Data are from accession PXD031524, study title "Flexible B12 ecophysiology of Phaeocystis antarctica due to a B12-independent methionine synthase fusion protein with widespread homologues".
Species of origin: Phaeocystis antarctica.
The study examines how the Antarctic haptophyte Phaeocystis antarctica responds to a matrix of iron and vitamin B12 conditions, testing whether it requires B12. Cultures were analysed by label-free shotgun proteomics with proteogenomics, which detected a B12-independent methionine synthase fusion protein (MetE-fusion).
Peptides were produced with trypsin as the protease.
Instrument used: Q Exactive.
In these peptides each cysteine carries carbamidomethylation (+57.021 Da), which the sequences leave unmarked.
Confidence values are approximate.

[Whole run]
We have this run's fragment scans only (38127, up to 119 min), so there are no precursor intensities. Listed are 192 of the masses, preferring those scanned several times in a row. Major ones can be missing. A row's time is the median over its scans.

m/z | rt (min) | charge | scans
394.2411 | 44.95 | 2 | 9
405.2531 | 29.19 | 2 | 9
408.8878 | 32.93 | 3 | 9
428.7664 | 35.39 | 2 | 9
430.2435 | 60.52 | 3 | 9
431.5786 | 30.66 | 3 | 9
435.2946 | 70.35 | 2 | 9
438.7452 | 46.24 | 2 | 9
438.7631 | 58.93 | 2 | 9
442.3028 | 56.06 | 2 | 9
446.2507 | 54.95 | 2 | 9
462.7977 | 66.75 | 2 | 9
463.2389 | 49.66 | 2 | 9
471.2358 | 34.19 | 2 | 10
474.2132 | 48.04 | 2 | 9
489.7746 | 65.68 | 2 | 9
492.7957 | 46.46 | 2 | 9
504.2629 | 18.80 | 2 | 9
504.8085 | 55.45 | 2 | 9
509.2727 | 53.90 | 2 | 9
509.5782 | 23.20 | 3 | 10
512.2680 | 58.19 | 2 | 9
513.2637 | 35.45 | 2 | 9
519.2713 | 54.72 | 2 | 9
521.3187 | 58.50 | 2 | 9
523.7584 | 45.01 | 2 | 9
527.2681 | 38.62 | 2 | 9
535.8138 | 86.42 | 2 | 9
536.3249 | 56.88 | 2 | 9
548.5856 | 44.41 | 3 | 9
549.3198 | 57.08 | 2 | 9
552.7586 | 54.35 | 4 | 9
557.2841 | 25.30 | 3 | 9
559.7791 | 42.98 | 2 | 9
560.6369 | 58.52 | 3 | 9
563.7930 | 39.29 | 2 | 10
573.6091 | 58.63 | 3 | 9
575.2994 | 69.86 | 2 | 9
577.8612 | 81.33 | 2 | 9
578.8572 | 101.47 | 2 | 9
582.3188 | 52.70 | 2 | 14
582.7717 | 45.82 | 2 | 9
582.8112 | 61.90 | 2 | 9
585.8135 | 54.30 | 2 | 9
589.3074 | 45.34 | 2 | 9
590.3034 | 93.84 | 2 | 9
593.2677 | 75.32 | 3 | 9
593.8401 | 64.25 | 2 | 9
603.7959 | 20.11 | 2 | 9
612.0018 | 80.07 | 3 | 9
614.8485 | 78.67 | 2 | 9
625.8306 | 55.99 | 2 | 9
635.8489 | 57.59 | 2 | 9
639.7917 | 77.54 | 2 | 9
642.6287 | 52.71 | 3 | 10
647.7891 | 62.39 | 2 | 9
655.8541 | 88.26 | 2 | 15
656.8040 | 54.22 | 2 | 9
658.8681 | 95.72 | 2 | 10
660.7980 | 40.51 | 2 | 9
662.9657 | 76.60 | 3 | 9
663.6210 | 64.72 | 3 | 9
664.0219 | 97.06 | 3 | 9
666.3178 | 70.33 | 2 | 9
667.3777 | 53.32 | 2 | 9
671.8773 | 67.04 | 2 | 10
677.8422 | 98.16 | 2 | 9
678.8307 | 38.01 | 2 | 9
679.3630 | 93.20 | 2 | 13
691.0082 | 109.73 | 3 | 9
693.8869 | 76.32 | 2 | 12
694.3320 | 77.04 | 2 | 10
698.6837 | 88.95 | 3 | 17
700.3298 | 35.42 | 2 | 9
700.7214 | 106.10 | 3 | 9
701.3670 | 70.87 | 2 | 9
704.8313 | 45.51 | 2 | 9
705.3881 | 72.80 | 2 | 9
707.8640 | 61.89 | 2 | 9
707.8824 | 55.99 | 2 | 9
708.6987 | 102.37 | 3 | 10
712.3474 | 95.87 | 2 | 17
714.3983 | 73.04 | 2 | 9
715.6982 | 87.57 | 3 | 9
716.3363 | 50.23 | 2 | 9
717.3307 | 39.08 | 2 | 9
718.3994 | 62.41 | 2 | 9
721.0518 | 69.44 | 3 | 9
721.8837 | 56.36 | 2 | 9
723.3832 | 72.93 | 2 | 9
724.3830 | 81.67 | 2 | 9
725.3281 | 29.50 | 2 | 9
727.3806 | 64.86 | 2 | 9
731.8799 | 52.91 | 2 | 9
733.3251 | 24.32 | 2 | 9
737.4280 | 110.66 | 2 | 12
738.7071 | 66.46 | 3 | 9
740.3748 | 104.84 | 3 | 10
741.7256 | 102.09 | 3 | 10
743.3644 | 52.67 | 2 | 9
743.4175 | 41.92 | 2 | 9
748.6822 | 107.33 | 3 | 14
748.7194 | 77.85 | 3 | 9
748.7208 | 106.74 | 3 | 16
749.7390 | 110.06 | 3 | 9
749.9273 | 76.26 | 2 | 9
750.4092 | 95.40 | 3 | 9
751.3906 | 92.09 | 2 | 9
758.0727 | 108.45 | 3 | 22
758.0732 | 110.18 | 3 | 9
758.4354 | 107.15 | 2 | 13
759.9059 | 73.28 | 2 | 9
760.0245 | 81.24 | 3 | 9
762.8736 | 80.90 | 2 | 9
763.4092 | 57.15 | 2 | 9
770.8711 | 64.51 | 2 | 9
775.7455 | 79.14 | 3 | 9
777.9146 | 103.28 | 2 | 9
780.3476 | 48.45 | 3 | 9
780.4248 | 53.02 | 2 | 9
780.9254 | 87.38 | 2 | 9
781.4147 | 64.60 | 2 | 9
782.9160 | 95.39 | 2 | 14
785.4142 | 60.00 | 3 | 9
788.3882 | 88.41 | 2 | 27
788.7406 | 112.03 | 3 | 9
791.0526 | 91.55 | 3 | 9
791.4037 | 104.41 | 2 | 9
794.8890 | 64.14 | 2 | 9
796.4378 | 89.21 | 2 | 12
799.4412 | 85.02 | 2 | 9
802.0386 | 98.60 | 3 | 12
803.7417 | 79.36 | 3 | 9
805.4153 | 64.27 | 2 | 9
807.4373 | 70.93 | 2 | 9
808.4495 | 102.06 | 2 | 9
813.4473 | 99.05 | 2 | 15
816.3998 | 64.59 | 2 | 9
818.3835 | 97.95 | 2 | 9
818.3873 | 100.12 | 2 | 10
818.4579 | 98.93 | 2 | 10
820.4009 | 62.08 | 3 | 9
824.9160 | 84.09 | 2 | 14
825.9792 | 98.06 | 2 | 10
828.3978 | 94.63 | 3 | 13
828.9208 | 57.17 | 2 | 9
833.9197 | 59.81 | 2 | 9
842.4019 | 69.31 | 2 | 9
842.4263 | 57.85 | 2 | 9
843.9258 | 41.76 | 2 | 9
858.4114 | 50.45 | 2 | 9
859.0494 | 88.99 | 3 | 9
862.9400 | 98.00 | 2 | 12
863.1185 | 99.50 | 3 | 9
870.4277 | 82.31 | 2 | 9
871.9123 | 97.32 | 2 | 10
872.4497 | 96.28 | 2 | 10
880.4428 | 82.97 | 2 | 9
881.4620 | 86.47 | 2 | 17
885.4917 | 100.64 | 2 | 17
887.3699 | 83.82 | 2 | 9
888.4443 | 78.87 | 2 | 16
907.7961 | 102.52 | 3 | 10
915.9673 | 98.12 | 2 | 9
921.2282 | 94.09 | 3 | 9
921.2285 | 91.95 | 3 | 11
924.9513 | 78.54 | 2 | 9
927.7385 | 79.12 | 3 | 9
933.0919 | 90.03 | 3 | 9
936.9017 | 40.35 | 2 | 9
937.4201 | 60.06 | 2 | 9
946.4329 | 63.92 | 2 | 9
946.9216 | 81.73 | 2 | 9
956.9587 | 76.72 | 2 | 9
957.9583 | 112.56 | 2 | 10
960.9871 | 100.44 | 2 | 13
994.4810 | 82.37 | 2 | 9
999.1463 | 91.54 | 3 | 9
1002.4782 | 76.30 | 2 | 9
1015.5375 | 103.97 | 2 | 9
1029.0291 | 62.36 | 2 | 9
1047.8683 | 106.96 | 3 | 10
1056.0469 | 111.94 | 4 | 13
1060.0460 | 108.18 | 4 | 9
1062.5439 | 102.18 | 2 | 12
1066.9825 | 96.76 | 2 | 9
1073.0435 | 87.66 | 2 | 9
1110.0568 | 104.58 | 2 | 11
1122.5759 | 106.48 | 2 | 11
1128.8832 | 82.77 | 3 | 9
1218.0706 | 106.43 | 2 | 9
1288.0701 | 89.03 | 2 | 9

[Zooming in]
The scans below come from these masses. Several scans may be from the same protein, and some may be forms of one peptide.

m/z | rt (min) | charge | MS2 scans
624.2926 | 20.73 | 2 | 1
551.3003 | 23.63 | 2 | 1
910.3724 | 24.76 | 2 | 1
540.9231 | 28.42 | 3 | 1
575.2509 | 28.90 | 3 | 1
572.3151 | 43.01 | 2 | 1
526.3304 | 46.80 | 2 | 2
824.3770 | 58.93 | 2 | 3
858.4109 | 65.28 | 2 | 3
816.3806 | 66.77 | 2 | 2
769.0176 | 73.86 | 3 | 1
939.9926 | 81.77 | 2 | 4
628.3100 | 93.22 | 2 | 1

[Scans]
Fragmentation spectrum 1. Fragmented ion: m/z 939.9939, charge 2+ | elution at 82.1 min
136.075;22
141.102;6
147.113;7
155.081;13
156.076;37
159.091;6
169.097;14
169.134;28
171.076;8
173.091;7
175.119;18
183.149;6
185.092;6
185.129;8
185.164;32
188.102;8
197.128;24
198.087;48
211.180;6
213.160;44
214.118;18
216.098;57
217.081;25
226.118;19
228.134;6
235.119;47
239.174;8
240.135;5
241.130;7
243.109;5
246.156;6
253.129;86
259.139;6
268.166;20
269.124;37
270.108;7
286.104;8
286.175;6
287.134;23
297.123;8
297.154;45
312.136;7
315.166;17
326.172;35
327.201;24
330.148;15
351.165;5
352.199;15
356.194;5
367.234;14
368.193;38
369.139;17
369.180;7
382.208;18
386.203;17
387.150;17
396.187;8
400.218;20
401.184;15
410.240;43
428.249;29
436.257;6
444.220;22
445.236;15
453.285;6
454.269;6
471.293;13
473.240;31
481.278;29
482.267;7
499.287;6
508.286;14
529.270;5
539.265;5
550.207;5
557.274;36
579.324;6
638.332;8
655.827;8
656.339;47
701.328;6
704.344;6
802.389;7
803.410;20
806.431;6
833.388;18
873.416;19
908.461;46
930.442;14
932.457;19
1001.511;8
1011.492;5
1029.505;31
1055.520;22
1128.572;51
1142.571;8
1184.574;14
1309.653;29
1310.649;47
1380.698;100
Peptide candidates: none found

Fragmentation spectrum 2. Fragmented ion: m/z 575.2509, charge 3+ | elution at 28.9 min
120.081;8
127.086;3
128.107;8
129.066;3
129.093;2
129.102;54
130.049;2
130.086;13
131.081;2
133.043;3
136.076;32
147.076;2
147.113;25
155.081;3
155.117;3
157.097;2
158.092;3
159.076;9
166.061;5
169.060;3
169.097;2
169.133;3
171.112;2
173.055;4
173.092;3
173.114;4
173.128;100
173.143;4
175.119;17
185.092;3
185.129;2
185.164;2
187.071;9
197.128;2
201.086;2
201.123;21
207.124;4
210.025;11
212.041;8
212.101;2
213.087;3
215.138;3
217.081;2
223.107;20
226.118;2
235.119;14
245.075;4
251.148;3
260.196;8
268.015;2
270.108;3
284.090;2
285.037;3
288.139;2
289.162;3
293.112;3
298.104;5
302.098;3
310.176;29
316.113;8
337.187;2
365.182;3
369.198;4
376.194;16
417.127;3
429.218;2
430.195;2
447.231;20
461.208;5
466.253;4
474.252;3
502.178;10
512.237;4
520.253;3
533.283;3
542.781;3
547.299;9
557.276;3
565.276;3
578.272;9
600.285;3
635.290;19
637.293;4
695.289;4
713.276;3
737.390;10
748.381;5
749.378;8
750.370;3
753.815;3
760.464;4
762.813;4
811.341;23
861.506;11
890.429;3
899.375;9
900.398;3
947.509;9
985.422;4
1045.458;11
Peptide candidates:
- DGEDEGDKELGMASGGR with an M+1 precursor, probability 90%
From: EF-hand domain-containing protein (PANT1444_LOCUS8925, A0A7S0HJ99)
Assignments: 158.092 y1-NH3 | 173.055 b2 | 175.119 y1 | 284.090 b3-H2O | 289.162 y3 | 302.098 b3 | 376.194 y4 | 417.127 b4 | 429.218 y5-H2O | 447.231 y5 | 578.272 y6 | 635.290 y7 | 748.381 y8 | 749.378 y8 13C

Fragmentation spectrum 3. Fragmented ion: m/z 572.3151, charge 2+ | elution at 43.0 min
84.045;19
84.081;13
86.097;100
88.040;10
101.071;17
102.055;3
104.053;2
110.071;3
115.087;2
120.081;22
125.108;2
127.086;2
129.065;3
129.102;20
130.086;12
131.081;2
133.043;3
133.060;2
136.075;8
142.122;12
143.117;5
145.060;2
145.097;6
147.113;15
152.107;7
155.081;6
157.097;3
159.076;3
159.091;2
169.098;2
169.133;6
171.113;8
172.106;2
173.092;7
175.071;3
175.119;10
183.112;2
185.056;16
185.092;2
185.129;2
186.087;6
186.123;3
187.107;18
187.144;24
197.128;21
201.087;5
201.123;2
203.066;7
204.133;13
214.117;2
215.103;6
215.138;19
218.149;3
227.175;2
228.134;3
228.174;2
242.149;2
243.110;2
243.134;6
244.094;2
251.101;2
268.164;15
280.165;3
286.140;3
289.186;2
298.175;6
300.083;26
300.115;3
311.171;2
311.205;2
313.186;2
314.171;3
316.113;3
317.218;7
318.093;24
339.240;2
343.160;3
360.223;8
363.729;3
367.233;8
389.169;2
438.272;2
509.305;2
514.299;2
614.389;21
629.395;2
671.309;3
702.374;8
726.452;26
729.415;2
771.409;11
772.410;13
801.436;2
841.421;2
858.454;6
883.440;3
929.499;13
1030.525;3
Peptide candidates:
- LTAEDPSLLGK, probability 99%
From: UTP--glucose-1-phosphate uridylyltransferase (PANT1444_LOCUS7698, A0A7S0EGG7)
Assignments: 84.045 imm E-H2O | 84.081 imm K-NH3 | 86.097 imm L/I | 88.040 imm D | 102.055 imm E | 129.102 y1-H2O | 130.086 y1-NH3 | 147.113 y1 | 186.123 y2-H2O | 187.107 y2-NH3 | 187.144 a2 | 197.128 b2-H2O | 204.133 y2 | 215.138 b2 | 268.164 b3-H2O | 280.165 int(PSL-H2O) | 298.175 int(PSL) | 316.113 int(AED) | 317.218 y3 | 614.389 y6 | 729.415 y7 | 841.421 y8-NH3 | 858.454 y8 | 929.499 y9 | 1030.525 y10

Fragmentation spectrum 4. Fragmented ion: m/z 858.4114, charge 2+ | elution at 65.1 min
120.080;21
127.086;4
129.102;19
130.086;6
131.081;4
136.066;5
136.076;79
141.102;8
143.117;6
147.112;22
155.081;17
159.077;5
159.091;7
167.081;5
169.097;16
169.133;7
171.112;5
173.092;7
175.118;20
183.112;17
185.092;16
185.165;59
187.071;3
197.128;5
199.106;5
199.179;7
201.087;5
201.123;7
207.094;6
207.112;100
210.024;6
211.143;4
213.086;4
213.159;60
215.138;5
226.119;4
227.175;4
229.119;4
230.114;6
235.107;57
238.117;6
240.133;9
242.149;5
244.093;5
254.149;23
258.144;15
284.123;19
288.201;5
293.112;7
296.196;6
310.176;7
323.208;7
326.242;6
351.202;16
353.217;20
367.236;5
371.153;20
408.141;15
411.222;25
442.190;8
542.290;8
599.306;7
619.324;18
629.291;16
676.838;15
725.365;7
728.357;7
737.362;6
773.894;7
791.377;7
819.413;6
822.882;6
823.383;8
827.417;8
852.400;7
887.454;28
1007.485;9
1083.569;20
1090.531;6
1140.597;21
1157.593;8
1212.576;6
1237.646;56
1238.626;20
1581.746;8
Peptide candidates:
- AYEDPGPVYDVVTYK, probability 99%
From: Subtilisin (PANT1444_LOCUS2824, A0A7S0E288)
Assignments: 129.102 y1-H2O | 130.086 y1-NH3 | 136.076 imm Y | 147.112 y1 | 207.112 a2 | 235.107 b2 | 254.149 int(GPV) | 310.176 y2 | 351.202 int(PGPV) | 408.141 int(YED) | 411.222 y3 | 542.290 y9++ | 619.324 y11++ | 629.291 int(PGPVYD) | 676.838 y12++ | 822.882 y14++ | 823.383 y14++ 13C | 887.454 y7 | 1083.569 y9 | 1140.597 y10 | 1237.646 y11

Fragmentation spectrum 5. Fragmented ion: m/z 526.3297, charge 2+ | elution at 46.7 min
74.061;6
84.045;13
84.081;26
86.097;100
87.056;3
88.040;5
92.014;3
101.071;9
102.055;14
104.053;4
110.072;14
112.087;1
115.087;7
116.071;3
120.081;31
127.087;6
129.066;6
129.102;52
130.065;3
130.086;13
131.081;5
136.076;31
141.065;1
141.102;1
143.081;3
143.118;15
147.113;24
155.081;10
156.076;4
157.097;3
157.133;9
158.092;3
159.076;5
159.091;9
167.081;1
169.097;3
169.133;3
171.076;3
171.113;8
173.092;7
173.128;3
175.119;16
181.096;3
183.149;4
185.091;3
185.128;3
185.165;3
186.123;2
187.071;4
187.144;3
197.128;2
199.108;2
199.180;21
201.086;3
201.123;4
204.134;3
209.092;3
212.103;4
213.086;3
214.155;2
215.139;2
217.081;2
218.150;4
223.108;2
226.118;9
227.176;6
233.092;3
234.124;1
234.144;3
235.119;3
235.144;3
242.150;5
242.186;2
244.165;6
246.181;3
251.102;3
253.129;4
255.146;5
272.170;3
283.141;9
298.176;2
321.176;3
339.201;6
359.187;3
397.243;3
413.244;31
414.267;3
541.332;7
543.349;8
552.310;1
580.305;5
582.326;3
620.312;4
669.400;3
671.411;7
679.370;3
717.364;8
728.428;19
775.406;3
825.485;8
Peptide candidates:
- LIPGGAPSLVK, probability 98%
From: UTP--glucose-1-phosphate uridylyltransferase (PANT1444_LOCUS7698, A0A7S0EGG7)
Assignments: 84.081 imm K-NH3 | 86.097 imm L/I | 129.102 y1-H2O | 130.086 y1-NH3 | 147.113 y1 | 199.180 a2 | 212.103 int(PGG) | 226.118 int(GAP) | 227.176 b2 | 246.181 y2 | 283.141 int(PGGA) | 298.176 int(PSL) | 397.243 int(PSLV) | 413.244 y9++ | 543.349 y5 | 671.411 y7 | 728.428 y8 | 825.485 y9

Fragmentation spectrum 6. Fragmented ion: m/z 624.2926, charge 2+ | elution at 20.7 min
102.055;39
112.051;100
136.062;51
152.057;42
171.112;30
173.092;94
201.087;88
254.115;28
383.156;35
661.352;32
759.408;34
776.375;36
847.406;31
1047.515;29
Peptide candidates:
- AEEQEEKQEK, probability 60%
- something unlisted, probability 40%
From: NTP pyrophosphohydrolase MazG-like domain-containing protein (PANT1444_LOCUS20146, A0A7S0NFQ5), if the peptide is right
Assignments: 102.055 imm E | 173.092 a2 | 201.087 b2 | 661.352 y5 | 1047.515 y8

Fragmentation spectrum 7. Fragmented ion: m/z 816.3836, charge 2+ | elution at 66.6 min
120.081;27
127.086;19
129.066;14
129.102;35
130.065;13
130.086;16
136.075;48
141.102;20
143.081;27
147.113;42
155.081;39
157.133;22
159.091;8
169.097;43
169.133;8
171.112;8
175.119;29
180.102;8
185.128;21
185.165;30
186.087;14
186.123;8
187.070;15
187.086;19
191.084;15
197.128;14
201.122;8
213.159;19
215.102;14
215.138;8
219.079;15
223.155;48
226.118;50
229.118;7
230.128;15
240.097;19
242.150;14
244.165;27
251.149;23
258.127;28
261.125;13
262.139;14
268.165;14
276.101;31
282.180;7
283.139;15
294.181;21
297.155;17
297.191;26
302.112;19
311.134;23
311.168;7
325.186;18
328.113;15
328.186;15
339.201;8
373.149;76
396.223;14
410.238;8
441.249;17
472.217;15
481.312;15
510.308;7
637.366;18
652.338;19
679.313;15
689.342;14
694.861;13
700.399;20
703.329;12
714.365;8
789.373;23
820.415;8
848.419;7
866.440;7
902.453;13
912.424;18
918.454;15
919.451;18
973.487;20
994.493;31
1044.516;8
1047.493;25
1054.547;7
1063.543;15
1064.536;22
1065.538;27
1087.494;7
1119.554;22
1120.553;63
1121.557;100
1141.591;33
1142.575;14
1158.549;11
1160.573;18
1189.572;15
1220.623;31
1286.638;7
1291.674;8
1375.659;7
Peptide candidates:
- SMGAGYAGADNPVFFK, probability 99%
From: proton-translocating NAD(P)(+) transhydrogenase (PANT1444_LOCUS2864, A0A7S0E390)
Assignments: 120.081 imm F | 129.102 y1-H2O | 130.086 y1-NH3 | 136.075 imm Y | 147.113 y1 | 191.084 a2 | 219.079 b2 | 276.101 b3 | 294.181 y2 | 441.249 y3 | 637.366 y5 | 866.440 y7 | 994.493 y9 | 1065.538 y10
Likely co-fragmented peptide: AWDVIETEELNGQK, charge 2, m/z 816.39; its peaks: 373.149 b3 | 472.217 b4 | 918.454 y8 | 1047.493 y9 | 1160.573 y10

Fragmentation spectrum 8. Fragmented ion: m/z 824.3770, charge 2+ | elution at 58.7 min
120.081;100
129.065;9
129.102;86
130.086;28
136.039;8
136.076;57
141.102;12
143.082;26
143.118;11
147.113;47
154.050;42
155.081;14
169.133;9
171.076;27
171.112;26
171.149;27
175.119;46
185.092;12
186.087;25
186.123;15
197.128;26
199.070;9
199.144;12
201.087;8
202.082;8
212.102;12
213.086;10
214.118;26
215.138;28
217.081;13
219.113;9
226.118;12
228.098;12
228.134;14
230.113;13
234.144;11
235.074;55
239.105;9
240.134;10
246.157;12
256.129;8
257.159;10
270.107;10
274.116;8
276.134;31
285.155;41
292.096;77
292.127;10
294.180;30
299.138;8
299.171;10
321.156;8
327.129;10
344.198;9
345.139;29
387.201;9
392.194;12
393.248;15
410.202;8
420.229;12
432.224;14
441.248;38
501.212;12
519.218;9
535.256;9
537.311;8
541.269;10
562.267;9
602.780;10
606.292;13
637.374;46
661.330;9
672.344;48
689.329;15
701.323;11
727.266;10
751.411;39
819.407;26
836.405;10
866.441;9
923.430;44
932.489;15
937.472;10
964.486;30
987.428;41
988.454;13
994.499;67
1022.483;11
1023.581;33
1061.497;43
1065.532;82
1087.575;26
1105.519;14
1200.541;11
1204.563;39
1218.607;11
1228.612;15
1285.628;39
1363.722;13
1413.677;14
Compared with scan 7, the neutral mass is about 15.99 Da heavier. Shared peaks include that scan's y1, y2, y3, y5, y7, y9 and y10. Moved by the same mass: that scan's b3 to 292.096.
Peptide candidates:
- SM[Oxidation]GAGYAGADNPVFFK, probability 99%
From: proton-translocating NAD(P)(+) transhydrogenase (PANT1444_LOCUS2864, A0A7S0E390)
Assignments: 120.081 imm F | 129.102 y1-H2O | 130.086 y1-NH3 | 136.076 imm Y | 147.113 y1 | 171.076 b2-CH4SO | 186.087 int(GAG) | 228.098 b3-CH4SO | 235.074 b2 | 292.096 b3 | 292.127 int(AGY) | 294.180 y2 | 327.129 int(DNP) | 344.198 int(PVF) | 441.248 y3 | 519.218 b6-CH4SO | 606.292 y11-NH3++ | 637.374 y5 | 751.411 y6 | 866.441 y7 | 937.472 y8 | 994.499 y9 | 1065.532 y10 | 1228.612 y11 | 1285.628 y12 | 1413.677 y14

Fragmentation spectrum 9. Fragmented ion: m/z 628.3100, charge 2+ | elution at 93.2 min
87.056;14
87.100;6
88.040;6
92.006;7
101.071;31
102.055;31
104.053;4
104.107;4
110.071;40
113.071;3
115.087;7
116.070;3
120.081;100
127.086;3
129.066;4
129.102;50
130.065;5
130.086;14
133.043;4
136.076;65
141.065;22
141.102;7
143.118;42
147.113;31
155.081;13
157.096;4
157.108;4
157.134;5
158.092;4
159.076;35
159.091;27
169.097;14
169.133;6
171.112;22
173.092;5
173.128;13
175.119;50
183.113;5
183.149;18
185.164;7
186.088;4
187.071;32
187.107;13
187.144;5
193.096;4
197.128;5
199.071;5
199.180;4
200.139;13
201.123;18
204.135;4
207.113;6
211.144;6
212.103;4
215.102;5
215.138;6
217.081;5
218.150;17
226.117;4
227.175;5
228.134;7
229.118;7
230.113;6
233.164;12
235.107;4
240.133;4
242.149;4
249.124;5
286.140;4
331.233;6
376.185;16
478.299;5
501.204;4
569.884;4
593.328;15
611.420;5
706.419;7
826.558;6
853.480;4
Peptide candidates:
- GEDTFLDFIAK, probability 90%
From: a variant or close relative of UTP--glucose-1-phosphate uridylyltransferase (PANT1444_LOCUS7698, A0A7S0EGG7)
Assignments: 88.040 imm D | 102.055 imm E | 120.081 imm F | 129.102 y1-H2O | 130.086 y1-NH3 | 147.113 y1 | 159.076 a2 | 187.071 b2 | 200.139 y2-H2O | 201.123 y2-NH3 | 218.150 y2 | 331.233 y3 | 376.185 int(FLD) | 478.299 y4 | 593.328 y5 | 706.419 y6 | 853.480 y7

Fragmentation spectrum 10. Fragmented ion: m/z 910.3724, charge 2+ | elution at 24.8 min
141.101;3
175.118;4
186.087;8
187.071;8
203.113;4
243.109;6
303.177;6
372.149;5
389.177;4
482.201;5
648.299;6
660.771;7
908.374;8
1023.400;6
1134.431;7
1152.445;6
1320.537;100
Peptide candidates:
- GEAGGQPAEDEMSEEQR, probability 99%
From: Uncharacterized protein (PANT1444_LOCUS12460, A0A7S0ES41)
Assignments: 175.118 y1 | 186.087 int(GQ) | 187.071 b2 | 243.109 int(GGQ) | 303.177 y2 | 372.149 b5 | 482.201 b6-H2O | 648.299 y5 | 660.771 y11++ | 908.374 y7 | 1023.400 y8 | 1134.431 y9-H2O | 1152.445 y9 | 1320.537 y11

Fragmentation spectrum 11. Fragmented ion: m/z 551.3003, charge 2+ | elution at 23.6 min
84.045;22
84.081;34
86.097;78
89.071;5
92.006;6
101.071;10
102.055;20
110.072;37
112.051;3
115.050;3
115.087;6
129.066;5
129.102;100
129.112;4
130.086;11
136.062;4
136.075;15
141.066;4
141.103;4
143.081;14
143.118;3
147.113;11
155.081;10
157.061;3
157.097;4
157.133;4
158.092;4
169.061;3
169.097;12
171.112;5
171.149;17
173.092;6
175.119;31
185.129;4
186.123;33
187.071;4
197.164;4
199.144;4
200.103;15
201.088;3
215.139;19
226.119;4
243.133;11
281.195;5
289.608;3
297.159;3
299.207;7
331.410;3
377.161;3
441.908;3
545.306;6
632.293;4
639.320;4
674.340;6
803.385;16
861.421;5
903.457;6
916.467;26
Peptide candidates:
- GKLEEEAAVR, probability 99%
From: non-specific serine/threonine protein kinase (PANT1444_LOCUS16424, A0A7S0HTQ2)
Assignments: 84.045 imm E-H2O | 84.081 imm K-NH3 | 86.097 imm L/I | 102.055 imm E | 129.112 imm R | 158.092 y1-NH3 | 169.097 b2-NH3 | 175.119 y1 | 186.123 b2 | 281.195 b3-H2O | 299.207 b3 | 545.306 y5 | 674.340 y6 | 803.385 y7 | 916.467 y8

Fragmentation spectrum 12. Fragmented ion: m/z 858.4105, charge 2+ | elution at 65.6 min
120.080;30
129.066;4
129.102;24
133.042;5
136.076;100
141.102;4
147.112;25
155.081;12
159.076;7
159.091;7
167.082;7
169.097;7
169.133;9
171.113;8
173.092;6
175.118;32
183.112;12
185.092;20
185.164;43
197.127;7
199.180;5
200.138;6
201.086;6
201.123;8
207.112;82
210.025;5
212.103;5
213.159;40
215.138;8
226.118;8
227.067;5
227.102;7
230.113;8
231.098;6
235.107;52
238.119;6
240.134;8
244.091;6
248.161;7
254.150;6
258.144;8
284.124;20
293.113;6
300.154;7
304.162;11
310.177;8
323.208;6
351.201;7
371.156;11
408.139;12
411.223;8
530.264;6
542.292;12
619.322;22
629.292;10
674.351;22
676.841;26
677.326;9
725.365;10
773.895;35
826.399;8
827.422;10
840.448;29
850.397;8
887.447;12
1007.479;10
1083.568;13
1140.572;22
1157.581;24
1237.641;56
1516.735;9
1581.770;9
The same precursor as scan 4 and at about the same time. The peaks in common include that scan's y2, y3, y7, y9, y9++, y11, y11++ and y12++.
Peptide candidates:
- AYEDPGPVYDVVTYK, probability 99%
From: Subtilisin (PANT1444_LOCUS2824, A0A7S0E288)
Assignments: 129.102 y1-H2O | 136.076 imm Y | 147.112 y1 | 207.112 a2 | 235.107 b2 | 254.150 int(GPV) | 310.177 y2 | 351.201 int(PGPV) | 408.139 int(YED) | 411.223 y3 | 542.292 y9++ | 619.322 y11++ | 629.292 int(PGPVYD) | 676.841 y12++ | 887.447 y7 | 1083.568 y9 | 1237.641 y11

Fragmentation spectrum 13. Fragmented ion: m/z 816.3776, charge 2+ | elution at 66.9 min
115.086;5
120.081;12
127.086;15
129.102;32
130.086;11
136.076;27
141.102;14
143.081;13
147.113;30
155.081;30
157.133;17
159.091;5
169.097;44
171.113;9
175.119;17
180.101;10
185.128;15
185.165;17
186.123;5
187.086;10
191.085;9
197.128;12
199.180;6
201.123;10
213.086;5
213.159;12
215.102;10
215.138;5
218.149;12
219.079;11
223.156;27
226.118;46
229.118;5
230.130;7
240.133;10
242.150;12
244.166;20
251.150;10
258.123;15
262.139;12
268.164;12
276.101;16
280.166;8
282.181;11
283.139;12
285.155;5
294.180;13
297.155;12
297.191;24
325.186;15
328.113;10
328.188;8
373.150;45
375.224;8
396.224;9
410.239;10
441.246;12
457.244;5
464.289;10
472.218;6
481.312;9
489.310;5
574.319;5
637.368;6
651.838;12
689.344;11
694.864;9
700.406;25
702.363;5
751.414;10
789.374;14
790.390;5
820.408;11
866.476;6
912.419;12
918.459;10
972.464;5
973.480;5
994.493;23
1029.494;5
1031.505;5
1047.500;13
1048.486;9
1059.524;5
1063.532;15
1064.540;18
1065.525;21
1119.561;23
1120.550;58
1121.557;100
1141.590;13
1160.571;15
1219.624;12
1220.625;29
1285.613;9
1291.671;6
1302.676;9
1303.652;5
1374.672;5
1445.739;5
The same precursor as scan 7 and at about the same time. Shared peaks include scan 7's b2, b3, y1, y2, y3, y5, y9 and y10.
Peptide candidates:
- SMGAGYAGADNPVFFK, probability 90%
From: proton-translocating NAD(P)(+) transhydrogenase (PANT1444_LOCUS2864, A0A7S0E390)
Assignments: 120.081 imm F | 129.102 y1-H2O | 130.086 y1-NH3 | 136.076 imm Y | 147.113 y1 | 191.085 a2 | 219.079 b2 | 276.101 b3 | 294.180 y2 | 441.246 y3 | 637.368 y5 | 751.414 y6 | 994.493 y9 | 1065.525 y10 | 1285.613 y12

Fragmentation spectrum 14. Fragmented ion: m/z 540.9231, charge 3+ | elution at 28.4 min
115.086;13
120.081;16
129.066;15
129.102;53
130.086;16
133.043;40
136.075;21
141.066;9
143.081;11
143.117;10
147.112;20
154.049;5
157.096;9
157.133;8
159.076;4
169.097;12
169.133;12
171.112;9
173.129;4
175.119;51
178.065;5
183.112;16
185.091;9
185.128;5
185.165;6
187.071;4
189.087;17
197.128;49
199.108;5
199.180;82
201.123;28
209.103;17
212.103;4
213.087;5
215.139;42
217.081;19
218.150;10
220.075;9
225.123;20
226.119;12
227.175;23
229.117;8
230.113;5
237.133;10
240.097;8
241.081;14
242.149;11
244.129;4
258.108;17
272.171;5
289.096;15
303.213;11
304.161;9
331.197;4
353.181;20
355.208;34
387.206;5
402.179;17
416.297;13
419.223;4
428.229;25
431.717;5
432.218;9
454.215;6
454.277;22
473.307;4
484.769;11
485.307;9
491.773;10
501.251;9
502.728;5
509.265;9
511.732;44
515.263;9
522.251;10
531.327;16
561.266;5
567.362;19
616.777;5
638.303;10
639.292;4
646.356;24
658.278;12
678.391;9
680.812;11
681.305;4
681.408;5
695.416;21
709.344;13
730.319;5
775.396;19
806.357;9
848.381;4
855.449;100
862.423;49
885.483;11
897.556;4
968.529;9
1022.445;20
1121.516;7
Peptide candidates:
- ELQEVCSEDDIKR, probability 98%
From: Uncharacterized protein (PANT1444_LOCUS13378, A0A7S0EUJ4)
Assignments: 133.043 imm C(cam) | 175.119 y1 | 215.139 a2 | 225.123 b2-H2O | 303.213 y2 | 353.181 b3-H2O | 416.297 y3 | 431.717 y7++ | 502.728 y8-H2O++ | 511.732 y8++ | 531.327 y4 | 561.266 y9++ | 616.777 y10-H2O++ | 646.356 y5 | 680.812 y11-H2O++ | 681.305 y11-NH3++ | 775.396 y6 | 862.423 y7 | 1022.445 y8 | 1121.516 y9
Likely co-fragmented peptide: IICQIVHAK, charge 2, m/z 541.31; its peaks: 147.112 y1 | 218.150 y2 | 227.175 b2 | 355.208 y3 | 387.206 b3 | 454.277 y4 | 515.263 b4 | 567.362 y5 | 695.416 y6 | 855.449 y7 | 968.529 y8

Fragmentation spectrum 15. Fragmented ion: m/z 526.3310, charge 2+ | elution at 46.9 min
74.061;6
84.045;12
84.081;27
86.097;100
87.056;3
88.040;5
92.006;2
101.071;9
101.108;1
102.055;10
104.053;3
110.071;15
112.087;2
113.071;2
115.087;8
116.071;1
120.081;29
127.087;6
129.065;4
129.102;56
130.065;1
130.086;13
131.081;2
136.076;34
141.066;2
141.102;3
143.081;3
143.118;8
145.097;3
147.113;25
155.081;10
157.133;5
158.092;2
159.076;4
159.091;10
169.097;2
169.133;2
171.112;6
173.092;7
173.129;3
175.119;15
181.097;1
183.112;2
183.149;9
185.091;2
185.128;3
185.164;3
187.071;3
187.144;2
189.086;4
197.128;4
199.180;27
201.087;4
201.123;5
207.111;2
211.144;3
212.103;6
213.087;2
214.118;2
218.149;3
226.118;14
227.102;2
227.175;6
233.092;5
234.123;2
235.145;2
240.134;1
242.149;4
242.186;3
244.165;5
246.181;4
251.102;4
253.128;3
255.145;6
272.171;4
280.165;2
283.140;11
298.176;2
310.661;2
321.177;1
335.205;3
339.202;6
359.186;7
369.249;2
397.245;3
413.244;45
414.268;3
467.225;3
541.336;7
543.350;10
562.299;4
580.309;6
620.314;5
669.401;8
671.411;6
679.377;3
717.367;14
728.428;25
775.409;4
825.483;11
The same precursor as scan 5 and at about the same time. Shared peaks include that scan's b2, y1, y2, y5, y7, y8, y9 and y9++.
Peptide candidates:
- LIPGGAPSLVK, probability 98%
From: UTP--glucose-1-phosphate uridylyltransferase (PANT1444_LOCUS7698, A0A7S0EGG7)
Assignments: 84.081 imm K-NH3 | 86.097 imm L/I | 101.108 imm K | 129.102 y1-H2O | 130.086 y1-NH3 | 147.113 y1 | 199.180 a2 | 212.103 int(PGG) | 226.118 int(GAP) | 227.175 b2 | 246.181 y2 | 280.165 int(PSL-H2O) | 283.140 int(PGGA) | 298.176 int(PSL) | 397.245 int(PSLV) | 413.244 y9++ | 467.225 int(PGGAPS) | 543.350 y5 | 671.411 y7 | 728.428 y8 | 825.483 y9

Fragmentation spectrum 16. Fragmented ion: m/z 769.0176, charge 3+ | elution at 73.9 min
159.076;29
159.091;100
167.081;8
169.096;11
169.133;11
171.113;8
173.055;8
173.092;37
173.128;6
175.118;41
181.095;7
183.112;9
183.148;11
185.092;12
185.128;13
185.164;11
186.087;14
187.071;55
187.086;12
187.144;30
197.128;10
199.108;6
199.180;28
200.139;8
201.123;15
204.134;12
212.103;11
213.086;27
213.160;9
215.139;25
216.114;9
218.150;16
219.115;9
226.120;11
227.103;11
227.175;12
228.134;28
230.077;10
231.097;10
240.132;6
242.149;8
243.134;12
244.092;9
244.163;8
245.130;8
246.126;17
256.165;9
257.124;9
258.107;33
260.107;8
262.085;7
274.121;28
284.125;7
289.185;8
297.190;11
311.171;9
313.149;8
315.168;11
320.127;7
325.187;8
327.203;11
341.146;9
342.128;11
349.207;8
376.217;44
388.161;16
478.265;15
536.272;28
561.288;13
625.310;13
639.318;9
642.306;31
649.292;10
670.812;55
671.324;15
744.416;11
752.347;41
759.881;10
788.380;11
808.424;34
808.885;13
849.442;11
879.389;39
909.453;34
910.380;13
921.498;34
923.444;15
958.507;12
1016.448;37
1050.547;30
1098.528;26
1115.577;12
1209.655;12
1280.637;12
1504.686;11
Peptide candidates:
- DGGWCIIYGPGLHGTCPDTTK, probability 99%
From: Apple domain-containing protein (PANT1444_LOCUS3130, A0A7S0E404)
Assignments: 159.091 imm W | 173.055 b2 | 212.103 int(GPG) | 230.077 b3 | 325.187 int(GPGL) | 349.207 y3 | 561.288 y5 | 642.306 y12++ | 670.812 y13++ | 752.347 y14++ | 808.885 y15++ | 879.389 y8 | 1016.448 y9

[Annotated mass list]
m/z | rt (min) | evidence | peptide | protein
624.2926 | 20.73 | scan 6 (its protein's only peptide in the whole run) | AEEQEEKQEK (uncertain) | NTP pyrophosphohydrolase MazG-like domain-containing protein (A0A7S0NFQ5), if the peptide is right (rests on one peptide)
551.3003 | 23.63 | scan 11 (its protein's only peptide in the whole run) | GKLEEEAAVR | non-specific serine/threonine protein kinase (A0A7S0HTQ2) (rests on one peptide)
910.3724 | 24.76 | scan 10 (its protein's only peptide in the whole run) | GEAGGQPAEDEMSEEQR | Uncharacterized protein (A0A7S0ES41) (rests on one peptide)
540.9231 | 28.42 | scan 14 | ELQEVCSEDDIKR | Uncharacterized protein (A0A7S0EUJ4)
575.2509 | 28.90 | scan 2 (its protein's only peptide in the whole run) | DGEDEGDKELGMASGGR with an M+1 precursor | EF-hand domain-containing protein (A0A7S0HJ99) (rests on one peptide)
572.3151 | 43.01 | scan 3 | LTAEDPSLLGK | UTP--glucose-1-phosphate uridylyltransferase (A0A7S0EGG7)
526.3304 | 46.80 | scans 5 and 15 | LIPGGAPSLVK | UTP--glucose-1-phosphate uridylyltransferase (A0A7S0EGG7)
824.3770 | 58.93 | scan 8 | SM[Oxidation]GAGYAGADNPVFFK | proton-translocating NAD(P)(+) transhydrogenase (A0A7S0E390)
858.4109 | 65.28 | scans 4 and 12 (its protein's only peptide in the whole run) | AYEDPGPVYDVVTYK | Subtilisin (A0A7S0E288) (rests on one peptide)
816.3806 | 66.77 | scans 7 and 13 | SMGAGYAGADNPVFFK | proton-translocating NAD(P)(+) transhydrogenase (A0A7S0E390)
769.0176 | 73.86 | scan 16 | DGGWCIIYGPGLHGTCPDTTK | Apple domain-containing protein (A0A7S0E404)
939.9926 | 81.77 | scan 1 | no label | -
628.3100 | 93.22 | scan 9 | GEDTFLDFIAK | a variant or close relative of UTP--glucose-1-phosphate uridylyltransferase (A0A7S0EGG7)

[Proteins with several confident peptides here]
- Scans 3, 5, 9 and 15: 3 peptides of UTP--glucose-1-phosphate uridylyltransferase (PANT1444_LOCUS7698, A0A7S0EGG7) or of its close relatives.